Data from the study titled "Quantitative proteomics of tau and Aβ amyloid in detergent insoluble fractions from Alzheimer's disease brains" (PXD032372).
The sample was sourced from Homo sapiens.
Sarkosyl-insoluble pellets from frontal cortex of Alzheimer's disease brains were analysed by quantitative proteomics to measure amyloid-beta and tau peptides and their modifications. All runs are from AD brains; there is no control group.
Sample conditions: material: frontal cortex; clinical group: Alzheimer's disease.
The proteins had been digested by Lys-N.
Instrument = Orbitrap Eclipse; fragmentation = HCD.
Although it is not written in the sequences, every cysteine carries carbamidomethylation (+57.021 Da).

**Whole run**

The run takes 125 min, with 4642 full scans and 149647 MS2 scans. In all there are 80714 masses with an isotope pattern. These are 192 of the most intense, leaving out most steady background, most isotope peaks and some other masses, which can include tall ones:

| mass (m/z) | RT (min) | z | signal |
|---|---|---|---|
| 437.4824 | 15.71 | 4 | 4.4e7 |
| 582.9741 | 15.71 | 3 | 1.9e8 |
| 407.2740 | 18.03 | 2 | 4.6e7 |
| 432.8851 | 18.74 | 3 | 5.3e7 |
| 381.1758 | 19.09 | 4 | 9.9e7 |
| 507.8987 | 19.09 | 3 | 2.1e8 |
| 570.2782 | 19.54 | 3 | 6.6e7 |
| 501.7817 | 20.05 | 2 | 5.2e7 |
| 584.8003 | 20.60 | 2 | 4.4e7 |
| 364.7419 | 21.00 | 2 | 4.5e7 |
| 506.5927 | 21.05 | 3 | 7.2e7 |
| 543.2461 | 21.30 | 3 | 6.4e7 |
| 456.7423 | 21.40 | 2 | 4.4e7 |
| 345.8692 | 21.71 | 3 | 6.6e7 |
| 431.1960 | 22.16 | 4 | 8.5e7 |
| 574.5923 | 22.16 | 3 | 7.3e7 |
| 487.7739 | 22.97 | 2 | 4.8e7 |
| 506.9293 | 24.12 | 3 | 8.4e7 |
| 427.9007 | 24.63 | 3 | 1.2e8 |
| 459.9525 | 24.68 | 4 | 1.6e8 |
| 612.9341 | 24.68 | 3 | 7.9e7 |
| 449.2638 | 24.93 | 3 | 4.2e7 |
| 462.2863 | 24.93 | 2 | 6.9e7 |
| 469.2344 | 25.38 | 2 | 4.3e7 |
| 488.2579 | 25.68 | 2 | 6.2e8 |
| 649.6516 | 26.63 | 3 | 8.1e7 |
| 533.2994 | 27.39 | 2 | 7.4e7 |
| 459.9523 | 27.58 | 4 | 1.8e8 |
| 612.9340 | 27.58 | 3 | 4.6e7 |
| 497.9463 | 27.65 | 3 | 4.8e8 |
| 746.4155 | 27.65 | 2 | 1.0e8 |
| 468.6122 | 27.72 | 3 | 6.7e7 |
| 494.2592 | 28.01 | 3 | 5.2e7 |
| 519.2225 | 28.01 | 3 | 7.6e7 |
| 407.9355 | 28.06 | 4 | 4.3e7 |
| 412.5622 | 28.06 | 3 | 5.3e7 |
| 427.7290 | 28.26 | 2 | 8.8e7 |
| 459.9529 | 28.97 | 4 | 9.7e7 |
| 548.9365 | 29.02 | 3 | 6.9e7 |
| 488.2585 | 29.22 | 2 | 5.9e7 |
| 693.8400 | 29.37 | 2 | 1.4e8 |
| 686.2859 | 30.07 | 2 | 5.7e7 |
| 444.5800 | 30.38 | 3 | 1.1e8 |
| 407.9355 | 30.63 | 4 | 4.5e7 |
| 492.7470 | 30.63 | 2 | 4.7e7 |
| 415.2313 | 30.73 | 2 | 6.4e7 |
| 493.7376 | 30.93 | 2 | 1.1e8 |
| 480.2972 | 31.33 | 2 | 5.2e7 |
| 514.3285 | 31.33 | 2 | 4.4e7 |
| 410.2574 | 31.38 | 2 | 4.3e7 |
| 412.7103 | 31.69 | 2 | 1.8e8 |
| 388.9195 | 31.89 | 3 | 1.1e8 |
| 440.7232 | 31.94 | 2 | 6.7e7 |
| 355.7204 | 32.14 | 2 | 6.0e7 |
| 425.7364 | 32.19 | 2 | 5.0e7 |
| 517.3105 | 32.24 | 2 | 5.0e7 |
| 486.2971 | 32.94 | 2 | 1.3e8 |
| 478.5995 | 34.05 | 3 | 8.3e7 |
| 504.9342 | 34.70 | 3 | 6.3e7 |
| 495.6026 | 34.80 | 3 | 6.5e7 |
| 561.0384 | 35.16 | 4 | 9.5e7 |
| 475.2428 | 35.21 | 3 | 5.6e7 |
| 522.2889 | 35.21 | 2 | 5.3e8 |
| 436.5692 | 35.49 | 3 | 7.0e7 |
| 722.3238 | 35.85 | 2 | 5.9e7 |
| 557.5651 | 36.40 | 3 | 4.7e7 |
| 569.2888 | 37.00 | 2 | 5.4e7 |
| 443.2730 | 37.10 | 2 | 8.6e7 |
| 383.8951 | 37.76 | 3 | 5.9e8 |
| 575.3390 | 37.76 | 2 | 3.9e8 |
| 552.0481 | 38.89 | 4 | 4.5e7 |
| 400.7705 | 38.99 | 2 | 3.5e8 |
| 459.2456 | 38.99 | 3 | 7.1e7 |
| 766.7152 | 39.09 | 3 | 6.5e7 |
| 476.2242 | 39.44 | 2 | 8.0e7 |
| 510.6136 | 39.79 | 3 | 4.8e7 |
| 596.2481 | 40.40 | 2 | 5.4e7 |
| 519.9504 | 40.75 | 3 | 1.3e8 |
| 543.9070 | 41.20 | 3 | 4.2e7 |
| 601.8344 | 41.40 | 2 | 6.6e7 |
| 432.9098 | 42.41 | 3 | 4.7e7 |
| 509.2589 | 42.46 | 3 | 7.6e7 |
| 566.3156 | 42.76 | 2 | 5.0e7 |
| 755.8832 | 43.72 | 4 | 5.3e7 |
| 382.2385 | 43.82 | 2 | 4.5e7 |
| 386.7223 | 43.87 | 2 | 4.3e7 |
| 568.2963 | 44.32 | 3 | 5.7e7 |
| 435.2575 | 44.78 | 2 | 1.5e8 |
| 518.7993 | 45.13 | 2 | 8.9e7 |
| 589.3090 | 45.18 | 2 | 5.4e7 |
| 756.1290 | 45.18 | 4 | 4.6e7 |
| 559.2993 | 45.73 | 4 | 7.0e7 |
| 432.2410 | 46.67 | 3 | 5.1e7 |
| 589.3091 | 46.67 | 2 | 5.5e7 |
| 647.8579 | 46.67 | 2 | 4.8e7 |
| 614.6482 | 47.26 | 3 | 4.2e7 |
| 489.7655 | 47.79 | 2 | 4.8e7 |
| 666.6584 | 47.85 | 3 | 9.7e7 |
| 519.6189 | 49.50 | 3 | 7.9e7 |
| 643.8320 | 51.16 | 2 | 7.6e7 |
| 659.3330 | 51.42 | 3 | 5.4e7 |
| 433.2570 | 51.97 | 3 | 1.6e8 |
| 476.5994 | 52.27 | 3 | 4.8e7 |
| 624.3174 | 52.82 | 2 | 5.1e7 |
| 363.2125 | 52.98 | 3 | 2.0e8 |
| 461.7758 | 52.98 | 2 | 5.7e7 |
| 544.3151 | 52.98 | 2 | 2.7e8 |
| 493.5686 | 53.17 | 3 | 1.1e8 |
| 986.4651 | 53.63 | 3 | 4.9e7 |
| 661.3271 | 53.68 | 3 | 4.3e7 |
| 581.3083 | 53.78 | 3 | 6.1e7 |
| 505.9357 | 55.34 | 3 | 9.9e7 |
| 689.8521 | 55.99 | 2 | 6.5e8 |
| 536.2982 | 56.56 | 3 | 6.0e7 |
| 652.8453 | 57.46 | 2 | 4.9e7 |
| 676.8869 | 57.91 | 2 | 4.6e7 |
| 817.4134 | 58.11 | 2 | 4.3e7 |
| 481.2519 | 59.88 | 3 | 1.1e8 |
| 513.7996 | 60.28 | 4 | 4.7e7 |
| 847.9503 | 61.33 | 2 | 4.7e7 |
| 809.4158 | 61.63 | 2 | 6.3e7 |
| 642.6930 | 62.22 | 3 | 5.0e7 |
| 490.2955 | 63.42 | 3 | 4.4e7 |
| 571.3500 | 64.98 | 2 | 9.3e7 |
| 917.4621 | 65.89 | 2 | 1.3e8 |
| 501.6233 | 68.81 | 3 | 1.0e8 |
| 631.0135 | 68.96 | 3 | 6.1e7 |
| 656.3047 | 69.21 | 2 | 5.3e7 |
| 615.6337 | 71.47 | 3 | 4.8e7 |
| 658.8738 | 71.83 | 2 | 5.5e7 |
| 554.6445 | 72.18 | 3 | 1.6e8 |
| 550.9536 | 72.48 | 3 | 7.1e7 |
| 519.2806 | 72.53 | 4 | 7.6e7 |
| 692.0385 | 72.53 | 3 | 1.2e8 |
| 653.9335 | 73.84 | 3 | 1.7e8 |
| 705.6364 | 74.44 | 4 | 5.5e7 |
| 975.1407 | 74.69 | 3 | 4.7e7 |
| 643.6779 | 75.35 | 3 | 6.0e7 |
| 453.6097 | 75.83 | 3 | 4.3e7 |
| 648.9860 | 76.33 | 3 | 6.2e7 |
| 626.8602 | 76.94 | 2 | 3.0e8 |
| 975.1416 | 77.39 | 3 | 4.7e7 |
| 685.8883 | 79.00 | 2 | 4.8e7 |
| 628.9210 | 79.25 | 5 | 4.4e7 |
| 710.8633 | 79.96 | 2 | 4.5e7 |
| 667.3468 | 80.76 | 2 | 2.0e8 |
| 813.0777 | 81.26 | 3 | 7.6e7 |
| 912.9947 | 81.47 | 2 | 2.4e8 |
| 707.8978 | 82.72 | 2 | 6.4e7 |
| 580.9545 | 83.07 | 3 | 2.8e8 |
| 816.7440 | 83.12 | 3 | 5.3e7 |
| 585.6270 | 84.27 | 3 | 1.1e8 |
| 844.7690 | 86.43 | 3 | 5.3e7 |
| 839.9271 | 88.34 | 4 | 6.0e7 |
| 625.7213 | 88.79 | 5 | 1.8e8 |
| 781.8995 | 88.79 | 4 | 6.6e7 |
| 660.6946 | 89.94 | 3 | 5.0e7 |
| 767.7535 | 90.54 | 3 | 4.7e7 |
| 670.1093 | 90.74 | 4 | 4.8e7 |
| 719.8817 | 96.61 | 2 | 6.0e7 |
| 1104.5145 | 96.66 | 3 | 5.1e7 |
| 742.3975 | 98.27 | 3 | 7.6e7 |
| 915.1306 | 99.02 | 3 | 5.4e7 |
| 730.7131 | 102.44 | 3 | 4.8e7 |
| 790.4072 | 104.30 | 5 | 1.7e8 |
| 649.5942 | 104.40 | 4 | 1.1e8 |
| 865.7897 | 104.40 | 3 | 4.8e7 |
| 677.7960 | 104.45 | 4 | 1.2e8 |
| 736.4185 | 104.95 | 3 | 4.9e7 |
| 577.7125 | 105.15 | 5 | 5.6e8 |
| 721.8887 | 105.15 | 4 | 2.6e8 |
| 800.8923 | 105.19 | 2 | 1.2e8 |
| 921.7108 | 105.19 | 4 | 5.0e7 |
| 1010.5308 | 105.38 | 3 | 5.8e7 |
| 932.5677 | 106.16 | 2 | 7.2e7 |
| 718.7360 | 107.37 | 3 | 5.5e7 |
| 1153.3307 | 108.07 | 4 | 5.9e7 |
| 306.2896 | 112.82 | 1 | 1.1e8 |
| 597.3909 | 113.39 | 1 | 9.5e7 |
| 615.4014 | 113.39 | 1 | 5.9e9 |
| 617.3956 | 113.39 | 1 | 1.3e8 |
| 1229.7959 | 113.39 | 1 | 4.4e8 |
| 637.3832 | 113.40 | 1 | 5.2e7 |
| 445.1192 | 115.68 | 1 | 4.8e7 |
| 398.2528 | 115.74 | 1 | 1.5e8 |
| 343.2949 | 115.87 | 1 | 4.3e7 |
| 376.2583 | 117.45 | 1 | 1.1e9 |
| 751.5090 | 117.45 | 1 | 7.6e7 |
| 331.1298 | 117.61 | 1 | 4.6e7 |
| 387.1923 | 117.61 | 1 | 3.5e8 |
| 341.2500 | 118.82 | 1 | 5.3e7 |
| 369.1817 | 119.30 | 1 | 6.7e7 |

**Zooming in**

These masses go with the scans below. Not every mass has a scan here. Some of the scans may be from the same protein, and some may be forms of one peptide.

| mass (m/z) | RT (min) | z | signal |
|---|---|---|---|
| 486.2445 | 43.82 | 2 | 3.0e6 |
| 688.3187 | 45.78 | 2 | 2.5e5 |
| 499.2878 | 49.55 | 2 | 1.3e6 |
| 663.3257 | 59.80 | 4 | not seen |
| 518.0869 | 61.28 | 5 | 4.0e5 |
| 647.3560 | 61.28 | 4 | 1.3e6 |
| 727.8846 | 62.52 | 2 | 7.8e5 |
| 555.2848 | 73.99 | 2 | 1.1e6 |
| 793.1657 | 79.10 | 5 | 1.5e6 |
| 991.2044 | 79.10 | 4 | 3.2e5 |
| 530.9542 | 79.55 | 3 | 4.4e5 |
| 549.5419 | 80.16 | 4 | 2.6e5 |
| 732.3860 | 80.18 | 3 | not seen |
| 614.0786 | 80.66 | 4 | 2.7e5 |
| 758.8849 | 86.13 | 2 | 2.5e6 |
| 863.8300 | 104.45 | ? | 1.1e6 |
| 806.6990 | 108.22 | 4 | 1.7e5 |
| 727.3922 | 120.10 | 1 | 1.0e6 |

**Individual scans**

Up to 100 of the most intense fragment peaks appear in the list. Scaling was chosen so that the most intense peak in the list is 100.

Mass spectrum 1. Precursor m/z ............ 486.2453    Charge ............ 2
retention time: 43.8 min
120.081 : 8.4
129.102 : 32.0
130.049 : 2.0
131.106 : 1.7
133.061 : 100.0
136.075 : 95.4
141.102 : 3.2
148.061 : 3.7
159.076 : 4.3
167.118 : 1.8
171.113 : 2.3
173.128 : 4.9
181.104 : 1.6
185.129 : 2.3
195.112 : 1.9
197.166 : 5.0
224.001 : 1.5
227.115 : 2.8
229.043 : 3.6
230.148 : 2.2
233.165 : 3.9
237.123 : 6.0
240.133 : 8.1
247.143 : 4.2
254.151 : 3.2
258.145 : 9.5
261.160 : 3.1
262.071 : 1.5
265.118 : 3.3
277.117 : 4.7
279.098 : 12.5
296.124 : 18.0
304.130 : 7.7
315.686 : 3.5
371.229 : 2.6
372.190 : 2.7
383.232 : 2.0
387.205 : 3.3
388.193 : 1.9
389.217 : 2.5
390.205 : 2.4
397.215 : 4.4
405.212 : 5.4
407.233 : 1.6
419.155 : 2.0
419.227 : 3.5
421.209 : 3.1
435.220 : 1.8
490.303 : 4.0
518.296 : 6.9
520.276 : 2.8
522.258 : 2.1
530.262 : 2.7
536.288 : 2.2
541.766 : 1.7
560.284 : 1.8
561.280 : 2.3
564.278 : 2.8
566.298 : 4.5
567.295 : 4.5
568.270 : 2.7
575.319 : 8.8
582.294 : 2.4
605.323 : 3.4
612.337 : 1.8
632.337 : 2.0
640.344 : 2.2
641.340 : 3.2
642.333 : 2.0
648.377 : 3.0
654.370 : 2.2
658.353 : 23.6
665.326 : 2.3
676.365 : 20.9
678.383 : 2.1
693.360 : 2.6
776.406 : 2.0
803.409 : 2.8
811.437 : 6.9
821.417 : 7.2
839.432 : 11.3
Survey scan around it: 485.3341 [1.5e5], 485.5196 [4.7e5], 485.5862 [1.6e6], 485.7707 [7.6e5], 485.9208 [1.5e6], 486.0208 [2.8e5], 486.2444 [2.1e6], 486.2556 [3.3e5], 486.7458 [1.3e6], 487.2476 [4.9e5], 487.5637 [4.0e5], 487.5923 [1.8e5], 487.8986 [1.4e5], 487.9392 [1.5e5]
Fragment matches: 133.061 y1; 296.124 y2; 258.145 b2; 405.212 b3; 518.296 b4; 575.319 b5; 676.365 b6; 839.432 b7; 279.098 y2-NH3; 240.133 b2-H2O; 387.205 b3-H2O; 658.353 b6-H2O; 821.417 b7-H2O; 230.148 a2; 490.303 a4; 811.437 a7; 159.076 int GT; 171.113 int LG; 233.165 int FL-CO; 237.123 int TY-CO; 261.160 int FL; 265.118 int TY; 277.117 int EF; 372.190 int EFL-H2O; 390.205 int EFL; 419.227 int FLGT; 435.220 int LGTY; 120.081 imm. F; 136.075 imm. Y
Proposed sequence: KEFLGTYN (firm, 99%)

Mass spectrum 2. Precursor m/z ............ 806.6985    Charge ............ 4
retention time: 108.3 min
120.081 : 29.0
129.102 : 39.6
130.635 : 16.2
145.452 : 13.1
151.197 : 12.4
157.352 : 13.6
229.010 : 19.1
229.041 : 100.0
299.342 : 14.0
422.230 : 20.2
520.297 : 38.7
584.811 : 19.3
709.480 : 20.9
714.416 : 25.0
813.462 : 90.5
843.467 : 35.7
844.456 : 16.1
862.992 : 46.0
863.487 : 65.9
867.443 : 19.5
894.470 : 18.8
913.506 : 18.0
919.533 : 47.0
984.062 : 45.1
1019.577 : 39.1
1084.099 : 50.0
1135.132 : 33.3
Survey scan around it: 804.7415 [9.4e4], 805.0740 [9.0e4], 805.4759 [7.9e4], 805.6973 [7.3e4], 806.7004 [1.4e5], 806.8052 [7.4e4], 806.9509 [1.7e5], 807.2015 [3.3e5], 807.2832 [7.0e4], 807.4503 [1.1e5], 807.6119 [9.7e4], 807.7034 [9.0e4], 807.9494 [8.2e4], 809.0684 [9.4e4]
Fragment matches: 813.462 y14 2+; 862.992 y15 2+; 919.533 y16 2+; 984.062 y17 2+; 1019.577 y18 2+; 1084.099 y19 2+; 714.416 b8; 843.467 b9; 422.230 b9 2+; 120.081 b3-H2O 2+; 520.297 b11-H2O 2+; 584.811 b12-H2O 2+; 863.487 y15 2+ isotope
Proposed sequence: KGAASSVLELTEAELVTAEAVRSVWQRILP (good, 90%)

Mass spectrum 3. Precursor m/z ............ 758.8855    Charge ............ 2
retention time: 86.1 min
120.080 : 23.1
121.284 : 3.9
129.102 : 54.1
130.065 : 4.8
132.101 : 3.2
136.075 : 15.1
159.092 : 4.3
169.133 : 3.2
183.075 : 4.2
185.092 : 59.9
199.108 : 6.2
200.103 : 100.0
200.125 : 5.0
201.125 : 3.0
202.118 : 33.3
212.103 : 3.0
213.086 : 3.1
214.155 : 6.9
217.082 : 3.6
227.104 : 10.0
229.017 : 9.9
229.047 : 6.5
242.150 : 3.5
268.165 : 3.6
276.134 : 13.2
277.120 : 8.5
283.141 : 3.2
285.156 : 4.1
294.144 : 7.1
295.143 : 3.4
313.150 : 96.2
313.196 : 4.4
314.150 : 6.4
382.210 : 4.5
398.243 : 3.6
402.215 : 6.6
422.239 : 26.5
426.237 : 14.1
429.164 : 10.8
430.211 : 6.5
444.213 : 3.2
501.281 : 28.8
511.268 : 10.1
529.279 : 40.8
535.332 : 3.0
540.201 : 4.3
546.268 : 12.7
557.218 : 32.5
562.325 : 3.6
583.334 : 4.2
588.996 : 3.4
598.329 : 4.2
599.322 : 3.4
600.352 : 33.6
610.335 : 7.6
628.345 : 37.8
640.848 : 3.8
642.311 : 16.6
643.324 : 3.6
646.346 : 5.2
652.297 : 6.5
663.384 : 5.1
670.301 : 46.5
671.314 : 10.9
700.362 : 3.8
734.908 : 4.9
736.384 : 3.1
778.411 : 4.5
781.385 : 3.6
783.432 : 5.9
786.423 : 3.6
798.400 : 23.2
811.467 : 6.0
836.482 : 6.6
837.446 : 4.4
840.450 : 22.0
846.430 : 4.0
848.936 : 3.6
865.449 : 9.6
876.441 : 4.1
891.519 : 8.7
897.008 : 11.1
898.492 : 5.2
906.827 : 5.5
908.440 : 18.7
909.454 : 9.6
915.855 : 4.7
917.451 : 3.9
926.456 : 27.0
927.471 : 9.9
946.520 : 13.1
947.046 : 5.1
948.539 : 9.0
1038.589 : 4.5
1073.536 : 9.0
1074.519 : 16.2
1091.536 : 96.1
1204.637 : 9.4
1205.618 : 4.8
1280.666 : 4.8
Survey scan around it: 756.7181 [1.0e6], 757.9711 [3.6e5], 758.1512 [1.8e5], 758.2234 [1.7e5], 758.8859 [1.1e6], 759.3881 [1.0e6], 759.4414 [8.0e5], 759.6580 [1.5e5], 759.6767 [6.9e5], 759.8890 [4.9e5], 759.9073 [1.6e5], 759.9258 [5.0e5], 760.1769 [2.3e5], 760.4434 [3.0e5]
Fragment matches: 294.144 y2; 422.239 y3; 535.332 y4; 663.384 y5; 778.411 y6; 865.449 y7; 1091.536 y9; 546.268 y9 2+; 1204.637 y10; 185.092 b2; 313.150 b3; 426.237 b4; 276.134 y2-H2O; 277.120 y2-NH3; 646.346 y5-NH3; 1073.536 y9-H2O; 1074.519 y9-NH3; 295.143 b3-H2O; 1205.618 b11-H2O; 285.156 a3; 398.243 a4; 429.164 int PESD; 557.218 int PESDQ; 670.301 int PESDQI; 120.080 imm. F
Proposed sequence: (ac)-AAQIPESDQIKQF (firm, 99%)

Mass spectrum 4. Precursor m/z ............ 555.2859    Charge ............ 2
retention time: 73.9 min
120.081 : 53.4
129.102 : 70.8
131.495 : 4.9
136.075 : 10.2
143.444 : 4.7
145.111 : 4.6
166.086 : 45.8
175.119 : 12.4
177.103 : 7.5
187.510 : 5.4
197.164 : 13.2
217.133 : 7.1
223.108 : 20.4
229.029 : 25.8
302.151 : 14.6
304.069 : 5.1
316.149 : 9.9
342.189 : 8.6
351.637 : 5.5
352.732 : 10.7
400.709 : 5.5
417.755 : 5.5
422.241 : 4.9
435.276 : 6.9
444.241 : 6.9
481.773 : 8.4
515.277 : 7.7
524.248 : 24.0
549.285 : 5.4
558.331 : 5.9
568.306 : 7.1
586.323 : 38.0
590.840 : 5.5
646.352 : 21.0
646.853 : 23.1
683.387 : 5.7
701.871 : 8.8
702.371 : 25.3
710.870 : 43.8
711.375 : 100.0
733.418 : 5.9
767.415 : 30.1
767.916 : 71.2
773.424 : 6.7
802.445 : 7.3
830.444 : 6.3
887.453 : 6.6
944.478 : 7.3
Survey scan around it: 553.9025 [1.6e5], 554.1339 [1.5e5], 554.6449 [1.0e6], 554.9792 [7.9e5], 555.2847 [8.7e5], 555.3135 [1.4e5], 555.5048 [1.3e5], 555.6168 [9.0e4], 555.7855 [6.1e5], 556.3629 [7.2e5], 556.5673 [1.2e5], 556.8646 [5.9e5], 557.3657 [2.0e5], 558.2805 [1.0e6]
Fragment matches: 166.086 y1; 223.108 y2; 524.248 y5; 444.241 b4; 515.277 b5; 586.323 b6; 342.189 b7 2+; 830.444 b8; 887.453 b9; 944.478 b10; 568.306 b6-H2O; 802.445 a8; 302.151 int PFG; 316.149 int TDV; 120.081 imm. F
Proposed sequence: KTDVAAPFGGF (firm, 99%)

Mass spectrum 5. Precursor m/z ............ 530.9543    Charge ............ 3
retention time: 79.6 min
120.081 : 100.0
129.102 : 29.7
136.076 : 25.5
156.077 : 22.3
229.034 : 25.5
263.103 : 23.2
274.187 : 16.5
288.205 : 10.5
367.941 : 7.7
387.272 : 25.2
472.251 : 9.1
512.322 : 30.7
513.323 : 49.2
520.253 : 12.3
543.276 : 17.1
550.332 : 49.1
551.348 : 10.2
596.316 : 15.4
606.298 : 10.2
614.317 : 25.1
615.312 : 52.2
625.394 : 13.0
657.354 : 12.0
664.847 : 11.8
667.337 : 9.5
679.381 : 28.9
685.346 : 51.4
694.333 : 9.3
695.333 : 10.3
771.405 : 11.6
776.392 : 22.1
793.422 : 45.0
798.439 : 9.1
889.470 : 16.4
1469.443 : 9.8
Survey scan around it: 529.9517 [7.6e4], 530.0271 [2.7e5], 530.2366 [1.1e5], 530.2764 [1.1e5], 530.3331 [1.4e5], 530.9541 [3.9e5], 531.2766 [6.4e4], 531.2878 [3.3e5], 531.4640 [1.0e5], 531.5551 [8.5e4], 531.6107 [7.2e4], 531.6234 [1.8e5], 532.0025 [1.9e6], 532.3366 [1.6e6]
Fragment matches: 274.187 y2; 387.272 y3; 550.332 y4; 679.381 y5; 793.422 y6; 543.276 b5; 614.317 b6; 685.346 b7; 798.439 b8; 776.392 y6-NH3; 889.470 y7-NH3; 667.337 b7-H2O; 657.354 a7; 136.076 imm. Y
Proposed sequence: KDLGEAALNEYLRV (firm, 99%)

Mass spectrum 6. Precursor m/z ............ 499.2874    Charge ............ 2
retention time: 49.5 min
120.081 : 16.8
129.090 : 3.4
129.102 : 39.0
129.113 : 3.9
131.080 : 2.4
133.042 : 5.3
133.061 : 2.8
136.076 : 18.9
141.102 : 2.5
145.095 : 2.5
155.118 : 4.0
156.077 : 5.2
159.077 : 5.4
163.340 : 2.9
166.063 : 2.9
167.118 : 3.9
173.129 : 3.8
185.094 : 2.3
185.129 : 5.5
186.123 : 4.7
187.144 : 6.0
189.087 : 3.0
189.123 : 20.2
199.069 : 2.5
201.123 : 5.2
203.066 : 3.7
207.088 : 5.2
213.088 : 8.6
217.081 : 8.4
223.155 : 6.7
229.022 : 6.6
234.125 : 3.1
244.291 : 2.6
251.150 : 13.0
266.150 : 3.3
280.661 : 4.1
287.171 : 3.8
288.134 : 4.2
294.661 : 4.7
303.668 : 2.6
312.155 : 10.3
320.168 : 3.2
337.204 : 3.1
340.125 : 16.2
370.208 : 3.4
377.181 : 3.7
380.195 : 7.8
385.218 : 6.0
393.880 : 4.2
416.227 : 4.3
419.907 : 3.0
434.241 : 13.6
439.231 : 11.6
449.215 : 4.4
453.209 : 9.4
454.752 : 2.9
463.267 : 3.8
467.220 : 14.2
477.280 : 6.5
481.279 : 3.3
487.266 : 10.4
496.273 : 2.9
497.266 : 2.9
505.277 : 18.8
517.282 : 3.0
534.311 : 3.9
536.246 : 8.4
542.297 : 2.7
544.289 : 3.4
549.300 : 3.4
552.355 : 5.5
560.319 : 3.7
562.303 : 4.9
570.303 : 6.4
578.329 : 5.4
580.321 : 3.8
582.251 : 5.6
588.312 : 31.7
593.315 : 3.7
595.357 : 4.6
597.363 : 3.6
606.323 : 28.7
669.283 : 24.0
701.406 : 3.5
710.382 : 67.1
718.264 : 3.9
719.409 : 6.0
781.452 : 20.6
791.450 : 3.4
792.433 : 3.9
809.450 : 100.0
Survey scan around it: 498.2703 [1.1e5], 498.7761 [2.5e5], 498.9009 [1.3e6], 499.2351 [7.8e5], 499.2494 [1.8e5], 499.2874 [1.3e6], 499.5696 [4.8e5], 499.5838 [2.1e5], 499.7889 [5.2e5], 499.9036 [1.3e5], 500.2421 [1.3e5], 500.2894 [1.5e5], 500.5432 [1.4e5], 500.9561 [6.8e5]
Fragment matches: 189.123 y2; 186.123 b2; 385.218 b4; 595.357 b6; 710.382 b7; 809.450 b8; 481.279 b5-NH3; 578.329 b6-NH3; 781.452 a8; 312.155 int PDV; 370.208 int GQAL
Proposed sequence: KGQALPDVVA (firm, 99%)

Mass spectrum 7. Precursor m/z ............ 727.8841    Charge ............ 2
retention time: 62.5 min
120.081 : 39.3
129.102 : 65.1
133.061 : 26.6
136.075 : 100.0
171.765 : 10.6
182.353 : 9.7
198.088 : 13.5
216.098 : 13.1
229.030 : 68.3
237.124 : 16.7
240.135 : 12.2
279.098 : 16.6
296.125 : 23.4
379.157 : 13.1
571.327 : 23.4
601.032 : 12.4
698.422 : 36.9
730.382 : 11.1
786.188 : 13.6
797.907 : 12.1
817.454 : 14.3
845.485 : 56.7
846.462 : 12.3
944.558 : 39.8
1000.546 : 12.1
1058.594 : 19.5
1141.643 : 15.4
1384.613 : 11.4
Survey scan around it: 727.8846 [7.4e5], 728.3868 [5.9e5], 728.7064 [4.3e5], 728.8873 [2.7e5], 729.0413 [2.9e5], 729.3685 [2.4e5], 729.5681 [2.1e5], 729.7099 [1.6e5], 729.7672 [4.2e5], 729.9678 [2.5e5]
Fragment matches: 133.061 y1; 296.125 y2; 698.422 b7; 845.485 b8; 944.558 b9; 1058.594 b10; 279.098 y2-NH3; 379.157 y3-H2O; 1141.643 b11-H2O; 571.327 b11-H2O 2+; 198.088 int NT-H2O; 216.098 int NT; 120.081 imm. F; 136.075 imm. Y
Proposed sequence: KLQAGTVFVNTYN (firm, 99%)

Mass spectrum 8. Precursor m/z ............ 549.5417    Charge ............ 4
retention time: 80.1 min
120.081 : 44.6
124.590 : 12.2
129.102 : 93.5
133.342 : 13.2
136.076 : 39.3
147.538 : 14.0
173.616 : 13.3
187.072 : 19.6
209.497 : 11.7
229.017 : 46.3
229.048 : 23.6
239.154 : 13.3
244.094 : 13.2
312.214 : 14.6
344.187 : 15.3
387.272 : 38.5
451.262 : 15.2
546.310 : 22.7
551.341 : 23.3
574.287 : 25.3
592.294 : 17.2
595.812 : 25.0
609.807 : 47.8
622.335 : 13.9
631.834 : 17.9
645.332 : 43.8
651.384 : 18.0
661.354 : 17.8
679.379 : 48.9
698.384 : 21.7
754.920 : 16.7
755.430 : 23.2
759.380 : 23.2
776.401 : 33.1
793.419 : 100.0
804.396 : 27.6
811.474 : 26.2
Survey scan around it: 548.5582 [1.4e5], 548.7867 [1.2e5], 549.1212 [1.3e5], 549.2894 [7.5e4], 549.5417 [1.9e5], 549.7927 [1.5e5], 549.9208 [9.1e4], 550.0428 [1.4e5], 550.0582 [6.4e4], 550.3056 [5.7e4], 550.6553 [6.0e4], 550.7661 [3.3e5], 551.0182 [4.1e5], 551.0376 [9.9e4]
Against scan 5, the neutral mass is about 604.30 Da heavier. The peaks in common include that scan's y3, y5 and y6.
Fragment matches: 387.272 y3; 679.379 y5; 793.419 y6; 344.187 b3; 574.287 b11 2+; 609.807 b12 2+; 645.332 b13 2+; 661.354 y5-H2O; 776.401 y6-NH3; 239.154 b2-H2O; 120.081 b2-H2O 2+; 187.072 int GE; 244.094 int NE; 136.076 imm. Y
Proposed sequence: KQSGFGKDLGEAALNEYLRV (good, 90%)

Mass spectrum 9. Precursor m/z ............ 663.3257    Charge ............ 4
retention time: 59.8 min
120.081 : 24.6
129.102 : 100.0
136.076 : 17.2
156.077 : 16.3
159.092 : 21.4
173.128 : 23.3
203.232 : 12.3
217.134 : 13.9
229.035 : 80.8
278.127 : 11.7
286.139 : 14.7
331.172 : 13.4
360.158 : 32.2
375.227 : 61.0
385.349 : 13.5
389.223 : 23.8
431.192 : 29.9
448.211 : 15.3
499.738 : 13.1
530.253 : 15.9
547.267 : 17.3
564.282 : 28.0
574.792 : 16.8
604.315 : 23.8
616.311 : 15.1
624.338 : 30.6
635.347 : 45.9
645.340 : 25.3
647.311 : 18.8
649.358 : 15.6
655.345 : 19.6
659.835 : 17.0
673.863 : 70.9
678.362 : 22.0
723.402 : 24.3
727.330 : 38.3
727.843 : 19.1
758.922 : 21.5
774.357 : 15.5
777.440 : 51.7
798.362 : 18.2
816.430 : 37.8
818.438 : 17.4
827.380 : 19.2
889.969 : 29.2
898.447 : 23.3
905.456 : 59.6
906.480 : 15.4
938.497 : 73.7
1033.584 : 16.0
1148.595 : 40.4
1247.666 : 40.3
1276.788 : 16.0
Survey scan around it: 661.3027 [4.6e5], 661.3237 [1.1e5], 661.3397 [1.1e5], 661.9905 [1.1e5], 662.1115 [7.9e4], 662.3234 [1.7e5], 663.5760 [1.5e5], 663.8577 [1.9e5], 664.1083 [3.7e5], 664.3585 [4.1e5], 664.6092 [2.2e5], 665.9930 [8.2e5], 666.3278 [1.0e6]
Fragment matches: 547.267 y10 2+; 647.311 y12 2+; 727.330 y13 2+; 827.380 y15 2+; 655.345 b6; 898.447 b8; 159.092 imm. W
Proposed sequence: KSNPDLWGVSLCTVDGQRHSVGHT (good, 90%)
Another precursor seems to contribute: KIHGQNVPFDAVVVDKSTGEGVIRS, 4+, precursor 663.86. Ions: 777.440 b7; 818.438 y8; 1148.595 y11; 1247.666 y12

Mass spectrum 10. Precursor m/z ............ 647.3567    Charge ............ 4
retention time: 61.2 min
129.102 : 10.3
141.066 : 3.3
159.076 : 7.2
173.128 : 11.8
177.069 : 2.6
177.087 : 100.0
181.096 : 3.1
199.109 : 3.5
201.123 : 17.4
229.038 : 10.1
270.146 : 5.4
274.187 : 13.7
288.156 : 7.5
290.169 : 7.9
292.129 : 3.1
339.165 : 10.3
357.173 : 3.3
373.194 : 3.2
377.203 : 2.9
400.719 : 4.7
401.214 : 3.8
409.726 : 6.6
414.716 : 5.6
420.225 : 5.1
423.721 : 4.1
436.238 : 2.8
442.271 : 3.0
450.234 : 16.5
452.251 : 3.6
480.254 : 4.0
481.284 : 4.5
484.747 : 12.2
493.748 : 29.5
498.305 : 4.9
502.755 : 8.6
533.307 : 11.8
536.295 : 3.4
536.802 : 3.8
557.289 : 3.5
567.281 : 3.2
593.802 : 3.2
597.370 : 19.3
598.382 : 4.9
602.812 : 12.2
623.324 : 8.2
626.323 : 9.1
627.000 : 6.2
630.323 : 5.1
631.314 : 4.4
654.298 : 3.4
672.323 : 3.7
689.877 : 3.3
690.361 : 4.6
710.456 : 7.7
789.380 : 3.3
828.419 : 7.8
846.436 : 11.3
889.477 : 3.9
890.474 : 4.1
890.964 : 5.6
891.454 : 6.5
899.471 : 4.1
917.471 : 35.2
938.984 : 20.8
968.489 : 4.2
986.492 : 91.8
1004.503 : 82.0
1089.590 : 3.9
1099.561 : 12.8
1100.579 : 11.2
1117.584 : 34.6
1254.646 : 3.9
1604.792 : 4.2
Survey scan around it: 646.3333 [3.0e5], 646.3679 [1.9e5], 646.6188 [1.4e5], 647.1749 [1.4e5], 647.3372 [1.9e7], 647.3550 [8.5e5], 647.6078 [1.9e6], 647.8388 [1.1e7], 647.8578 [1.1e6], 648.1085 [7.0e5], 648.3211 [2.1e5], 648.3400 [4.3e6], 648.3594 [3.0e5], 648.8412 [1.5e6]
Fragment matches: 274.187 y2; 623.324 y5; 890.474 y17 2+; 938.984 y18 2+; 626.323 y18 3+; 498.305 b5; 597.370 b6; 710.456 b7; 602.812 y10-H2O 2+; 631.314 y11-H2O 2+; 481.284 b5-NH3
Proposed sequence: KGVVNVLPGSGSLVGQRLSDHPDVR (good, 90%)
Another precursor seems to contribute: KYQLDPTASISA, 2+, precursor 647.34. Ions: 177.087 y2; 290.169 y3; 377.203 y4; 420.225 b3; 533.307 b4; 846.436 b7; 917.471 b8; 1004.503 b9; 1117.584 b10

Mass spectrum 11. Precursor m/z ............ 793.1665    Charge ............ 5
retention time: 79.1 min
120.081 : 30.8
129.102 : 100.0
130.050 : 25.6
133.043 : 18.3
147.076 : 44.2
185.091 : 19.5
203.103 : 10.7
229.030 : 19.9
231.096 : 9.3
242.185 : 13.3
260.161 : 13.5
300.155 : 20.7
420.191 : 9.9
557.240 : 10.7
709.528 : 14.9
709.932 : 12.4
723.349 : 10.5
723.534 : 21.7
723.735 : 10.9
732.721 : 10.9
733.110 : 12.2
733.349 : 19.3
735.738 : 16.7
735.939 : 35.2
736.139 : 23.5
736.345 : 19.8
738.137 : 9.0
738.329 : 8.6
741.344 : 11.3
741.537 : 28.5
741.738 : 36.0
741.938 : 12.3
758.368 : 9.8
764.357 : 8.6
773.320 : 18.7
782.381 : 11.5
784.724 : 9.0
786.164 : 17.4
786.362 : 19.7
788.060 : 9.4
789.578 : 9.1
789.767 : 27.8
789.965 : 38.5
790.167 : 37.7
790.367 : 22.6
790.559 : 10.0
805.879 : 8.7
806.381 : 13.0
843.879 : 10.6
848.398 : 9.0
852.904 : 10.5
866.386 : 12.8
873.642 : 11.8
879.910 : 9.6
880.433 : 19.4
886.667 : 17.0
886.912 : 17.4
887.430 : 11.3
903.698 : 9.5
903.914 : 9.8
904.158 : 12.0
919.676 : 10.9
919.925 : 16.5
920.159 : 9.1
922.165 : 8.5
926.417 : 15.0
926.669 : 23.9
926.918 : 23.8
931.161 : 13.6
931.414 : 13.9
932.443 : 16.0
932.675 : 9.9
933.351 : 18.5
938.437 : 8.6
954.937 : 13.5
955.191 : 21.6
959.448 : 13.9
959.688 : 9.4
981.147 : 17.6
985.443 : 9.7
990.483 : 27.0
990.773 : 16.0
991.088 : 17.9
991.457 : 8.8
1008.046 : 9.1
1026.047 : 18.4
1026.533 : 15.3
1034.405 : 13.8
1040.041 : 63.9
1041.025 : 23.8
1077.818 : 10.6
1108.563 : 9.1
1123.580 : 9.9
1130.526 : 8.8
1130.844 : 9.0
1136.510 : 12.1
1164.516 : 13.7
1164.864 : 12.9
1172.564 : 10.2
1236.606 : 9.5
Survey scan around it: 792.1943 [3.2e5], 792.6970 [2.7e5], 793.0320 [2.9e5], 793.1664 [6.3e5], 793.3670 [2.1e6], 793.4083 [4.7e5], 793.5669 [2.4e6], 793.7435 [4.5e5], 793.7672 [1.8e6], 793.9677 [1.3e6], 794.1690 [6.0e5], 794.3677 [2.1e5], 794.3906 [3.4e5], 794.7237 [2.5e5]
Fragment matches: 147.076 y1; 260.161 y2; 420.191 y3; 557.240 y4; 773.320 y6; 933.351 y7; 1034.405 y8; 242.185 b2; 733.349 b6; 880.433 b7; 805.879 b13 2+; 1172.564 b19 2+; 1236.606 b20 2+; 130.050 y1-NH3; 789.578 parent-H2O 5+; 789.767 parent-NH3 5+; 120.081 imm. F; 133.043 imm. C(cam); 789.965 parent-NH3 5+ isotope; 790.167 parent-NH3 5+ 2nd isotope; 790.367 parent-NH3 5+ 3rd isotope; 806.381 b13 2+ isotope
Proposed sequence: KLTETCFLDCVKDFTTREVKPEETTCSEHCLQ (good, 90%)

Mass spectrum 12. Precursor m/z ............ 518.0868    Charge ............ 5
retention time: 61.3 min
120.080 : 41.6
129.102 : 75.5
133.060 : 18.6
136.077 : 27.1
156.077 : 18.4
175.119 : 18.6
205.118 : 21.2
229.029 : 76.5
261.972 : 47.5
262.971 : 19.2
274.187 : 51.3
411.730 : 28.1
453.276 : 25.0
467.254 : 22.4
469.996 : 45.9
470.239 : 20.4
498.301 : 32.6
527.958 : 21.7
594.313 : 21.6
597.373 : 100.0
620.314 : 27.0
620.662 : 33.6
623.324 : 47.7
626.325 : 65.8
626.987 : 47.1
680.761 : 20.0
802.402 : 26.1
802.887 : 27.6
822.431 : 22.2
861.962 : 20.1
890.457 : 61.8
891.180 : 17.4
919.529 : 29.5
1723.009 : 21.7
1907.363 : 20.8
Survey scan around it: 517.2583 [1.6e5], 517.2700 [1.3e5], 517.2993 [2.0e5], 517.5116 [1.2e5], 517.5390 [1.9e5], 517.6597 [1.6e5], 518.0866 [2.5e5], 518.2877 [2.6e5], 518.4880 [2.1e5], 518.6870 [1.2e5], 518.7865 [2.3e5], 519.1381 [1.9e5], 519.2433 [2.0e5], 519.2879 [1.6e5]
Same neutral mass as scan 10, at another charge and at about the same time. Shared peaks include that scan's b5, b6, y2, y5, y17 2+ and y18 3+.
Fragment matches: 175.119 y1; 274.187 y2; 623.324 y5; 890.457 y17 2+; 626.325 y18 3+; 498.301 b5; 597.373 b6
Proposed sequence: KGVVNVLPGSGSLVGQRLSDHPDVR (good, 90%)

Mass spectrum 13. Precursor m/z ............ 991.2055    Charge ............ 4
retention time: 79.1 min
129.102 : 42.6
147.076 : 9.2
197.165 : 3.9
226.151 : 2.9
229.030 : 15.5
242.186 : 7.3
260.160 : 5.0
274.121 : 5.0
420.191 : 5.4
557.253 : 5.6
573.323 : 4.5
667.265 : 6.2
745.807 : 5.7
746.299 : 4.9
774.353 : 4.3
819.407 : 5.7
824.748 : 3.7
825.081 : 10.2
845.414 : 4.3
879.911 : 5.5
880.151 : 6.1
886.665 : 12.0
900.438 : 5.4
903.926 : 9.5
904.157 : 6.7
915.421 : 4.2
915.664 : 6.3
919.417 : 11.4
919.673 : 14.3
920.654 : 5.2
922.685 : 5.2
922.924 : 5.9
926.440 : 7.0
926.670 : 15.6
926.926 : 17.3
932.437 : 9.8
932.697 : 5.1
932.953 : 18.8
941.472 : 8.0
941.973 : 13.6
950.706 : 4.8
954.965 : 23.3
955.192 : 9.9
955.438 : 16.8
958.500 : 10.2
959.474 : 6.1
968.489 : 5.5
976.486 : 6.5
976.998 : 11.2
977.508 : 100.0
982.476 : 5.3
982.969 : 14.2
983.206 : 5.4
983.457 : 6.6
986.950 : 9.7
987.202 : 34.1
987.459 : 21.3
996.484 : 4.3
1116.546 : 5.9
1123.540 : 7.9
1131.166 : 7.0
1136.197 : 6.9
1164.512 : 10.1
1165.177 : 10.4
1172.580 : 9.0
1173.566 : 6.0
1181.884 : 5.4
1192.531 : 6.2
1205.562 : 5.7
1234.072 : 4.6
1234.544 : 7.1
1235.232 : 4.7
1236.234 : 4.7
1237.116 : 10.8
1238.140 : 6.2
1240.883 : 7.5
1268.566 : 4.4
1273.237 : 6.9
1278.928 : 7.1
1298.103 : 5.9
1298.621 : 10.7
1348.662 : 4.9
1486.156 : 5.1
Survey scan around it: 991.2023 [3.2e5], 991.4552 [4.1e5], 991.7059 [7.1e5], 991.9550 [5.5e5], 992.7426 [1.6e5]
Same neutral mass as scan 11, at another charge and at about the same time. Shared peaks include scan 11's b2, b19 2+, y1, y2, y3 and y4.
Fragment matches: 147.076 y1; 260.160 y2; 420.191 y3; 557.253 y4; 745.807 y12 2+; 1298.103 y21 2+; 1240.883 y30 3+; 242.186 b2; 573.323 b5; 1268.566 b10; 1172.580 b19 2+; 824.748 b20 3+; 976.486 b8-NH3; 986.950 parent-NH3 4+; 825.081 b20 3+ isotope; 987.202 parent-NH3 4+ isotope; 987.459 parent-NH3 4+ 2nd isotope
Proposed sequence: KLTETCFLDCVKDFTTREVKPEETTCSEHCLQ (good, 90%)

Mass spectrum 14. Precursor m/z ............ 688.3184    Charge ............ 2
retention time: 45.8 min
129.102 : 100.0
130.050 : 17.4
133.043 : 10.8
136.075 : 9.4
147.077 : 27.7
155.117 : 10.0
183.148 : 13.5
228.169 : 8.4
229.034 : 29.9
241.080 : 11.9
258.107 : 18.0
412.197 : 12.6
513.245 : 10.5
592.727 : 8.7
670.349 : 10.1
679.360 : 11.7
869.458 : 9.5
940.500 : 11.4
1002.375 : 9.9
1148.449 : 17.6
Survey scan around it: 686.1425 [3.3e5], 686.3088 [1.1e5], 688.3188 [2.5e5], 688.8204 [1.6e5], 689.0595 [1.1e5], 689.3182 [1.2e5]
Fragment matches: 147.077 y1; 1148.449 y10; 228.169 b2; 869.458 b8; 940.500 b9; 130.050 y1-NH3; 258.107 y2-H2O; 412.197 int PGAW; 513.245 int PGAWT; 133.043 imm. C(cam)
Proposed sequence: KVPGAWTEACEQ (good, 90%)

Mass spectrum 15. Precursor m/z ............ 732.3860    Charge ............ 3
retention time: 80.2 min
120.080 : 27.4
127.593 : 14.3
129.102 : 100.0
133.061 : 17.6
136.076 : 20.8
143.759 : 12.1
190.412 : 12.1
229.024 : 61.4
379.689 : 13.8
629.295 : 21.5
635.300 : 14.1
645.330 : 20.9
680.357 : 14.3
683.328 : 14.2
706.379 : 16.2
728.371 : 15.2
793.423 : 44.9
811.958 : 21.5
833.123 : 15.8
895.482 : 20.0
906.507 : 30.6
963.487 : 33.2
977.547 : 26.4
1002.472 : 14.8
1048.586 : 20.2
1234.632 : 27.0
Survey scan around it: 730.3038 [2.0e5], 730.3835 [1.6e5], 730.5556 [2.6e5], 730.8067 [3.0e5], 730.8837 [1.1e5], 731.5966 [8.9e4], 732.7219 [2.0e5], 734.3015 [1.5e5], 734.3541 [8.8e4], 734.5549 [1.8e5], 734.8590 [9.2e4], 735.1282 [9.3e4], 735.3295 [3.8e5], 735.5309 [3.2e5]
Fragment matches: 793.423 y6; 906.507 y7; 977.547 y8; 1048.586 y9; 645.330 b13 2+; 120.080 b2-H2O 2+; 136.076 imm. Y
Proposed sequence: KQSGFGKDLGEAALNEYLRV (good, 90%)

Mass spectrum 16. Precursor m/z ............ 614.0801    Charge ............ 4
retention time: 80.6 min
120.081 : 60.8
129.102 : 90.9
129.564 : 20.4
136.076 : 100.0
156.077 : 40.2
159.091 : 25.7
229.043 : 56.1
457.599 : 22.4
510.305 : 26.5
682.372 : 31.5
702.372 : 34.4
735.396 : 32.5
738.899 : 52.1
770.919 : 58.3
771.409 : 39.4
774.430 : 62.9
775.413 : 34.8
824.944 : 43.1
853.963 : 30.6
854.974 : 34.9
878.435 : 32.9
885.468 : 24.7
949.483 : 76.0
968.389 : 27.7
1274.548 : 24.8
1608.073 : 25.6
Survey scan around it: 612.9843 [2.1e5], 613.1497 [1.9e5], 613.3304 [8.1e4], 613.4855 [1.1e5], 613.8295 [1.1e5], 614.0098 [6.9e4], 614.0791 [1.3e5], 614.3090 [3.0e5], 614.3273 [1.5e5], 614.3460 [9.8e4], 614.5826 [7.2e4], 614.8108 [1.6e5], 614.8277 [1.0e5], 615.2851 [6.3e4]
Fragment matches: none made
Proposed sequence: unassigned

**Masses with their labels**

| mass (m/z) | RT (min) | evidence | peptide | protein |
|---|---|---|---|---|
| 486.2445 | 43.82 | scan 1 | KEFLGTYN | TIMM9 |
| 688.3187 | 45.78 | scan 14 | KVPGAWTEACEQ | ALDH1L1 |
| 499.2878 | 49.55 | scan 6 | KGQALPDVVA | ALDH1L1 |
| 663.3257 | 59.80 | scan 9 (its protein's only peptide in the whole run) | KSNPDLWGVSLCTVDGQRHSVGHT | GLS2 (rests on one peptide) |
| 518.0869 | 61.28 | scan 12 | KGVVNVLPGSGSLVGQRLSDHPDVR | ALDH1L1 |
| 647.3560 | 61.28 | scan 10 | KGVVNVLPGSGSLVGQRLSDHPDVR | ALDH1L1 |
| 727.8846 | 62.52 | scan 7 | KLQAGTVFVNTYN | ALDH1L1 |
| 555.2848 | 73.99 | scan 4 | KTDVAAPFGGF | ALDH1L1 |
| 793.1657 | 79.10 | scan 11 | KLTETCFLDCVKDFTTREVKPEETTCSEHCLQ | TIMM9 |
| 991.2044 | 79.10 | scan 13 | KLTETCFLDCVKDFTTREVKPEETTCSEHCLQ | TIMM9 |
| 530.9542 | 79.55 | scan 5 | KDLGEAALNEYLRV | ALDH1L1 |
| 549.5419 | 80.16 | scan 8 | KQSGFGKDLGEAALNEYLRV | ALDH1L1 |
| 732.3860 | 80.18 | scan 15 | KQSGFGKDLGEAALNEYLRV | ALDH1L1 |
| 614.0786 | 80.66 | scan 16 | not assigned | - |
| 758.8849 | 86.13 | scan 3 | (ac)-AAQIPESDQIKQF | TIMM9 |
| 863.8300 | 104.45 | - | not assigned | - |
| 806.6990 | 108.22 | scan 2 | KGAASSVLELTEAELVTAEAVRSVWQRILP | ALDH1L1 |
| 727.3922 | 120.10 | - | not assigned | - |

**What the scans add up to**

- Scans 1, 3, 11 and 13: 3 peptides of Mitochondrial import inner membrane translocase subunit Tim9 (TIMM9, Q9Y5J7). These scans cover residues 2-54 of its 89 residues.
- Scans 2, 4, 5, 6, 7, 8, 10, 12, 14 and 15: 8 peptides of Cytosolic 10-formyltetrahydrofolate dehydrogenase (ALDH1L1, O75891). These scans cover residues 62-71, 229-240, 307-336, 620-644 and 852-895 of its 902 residues.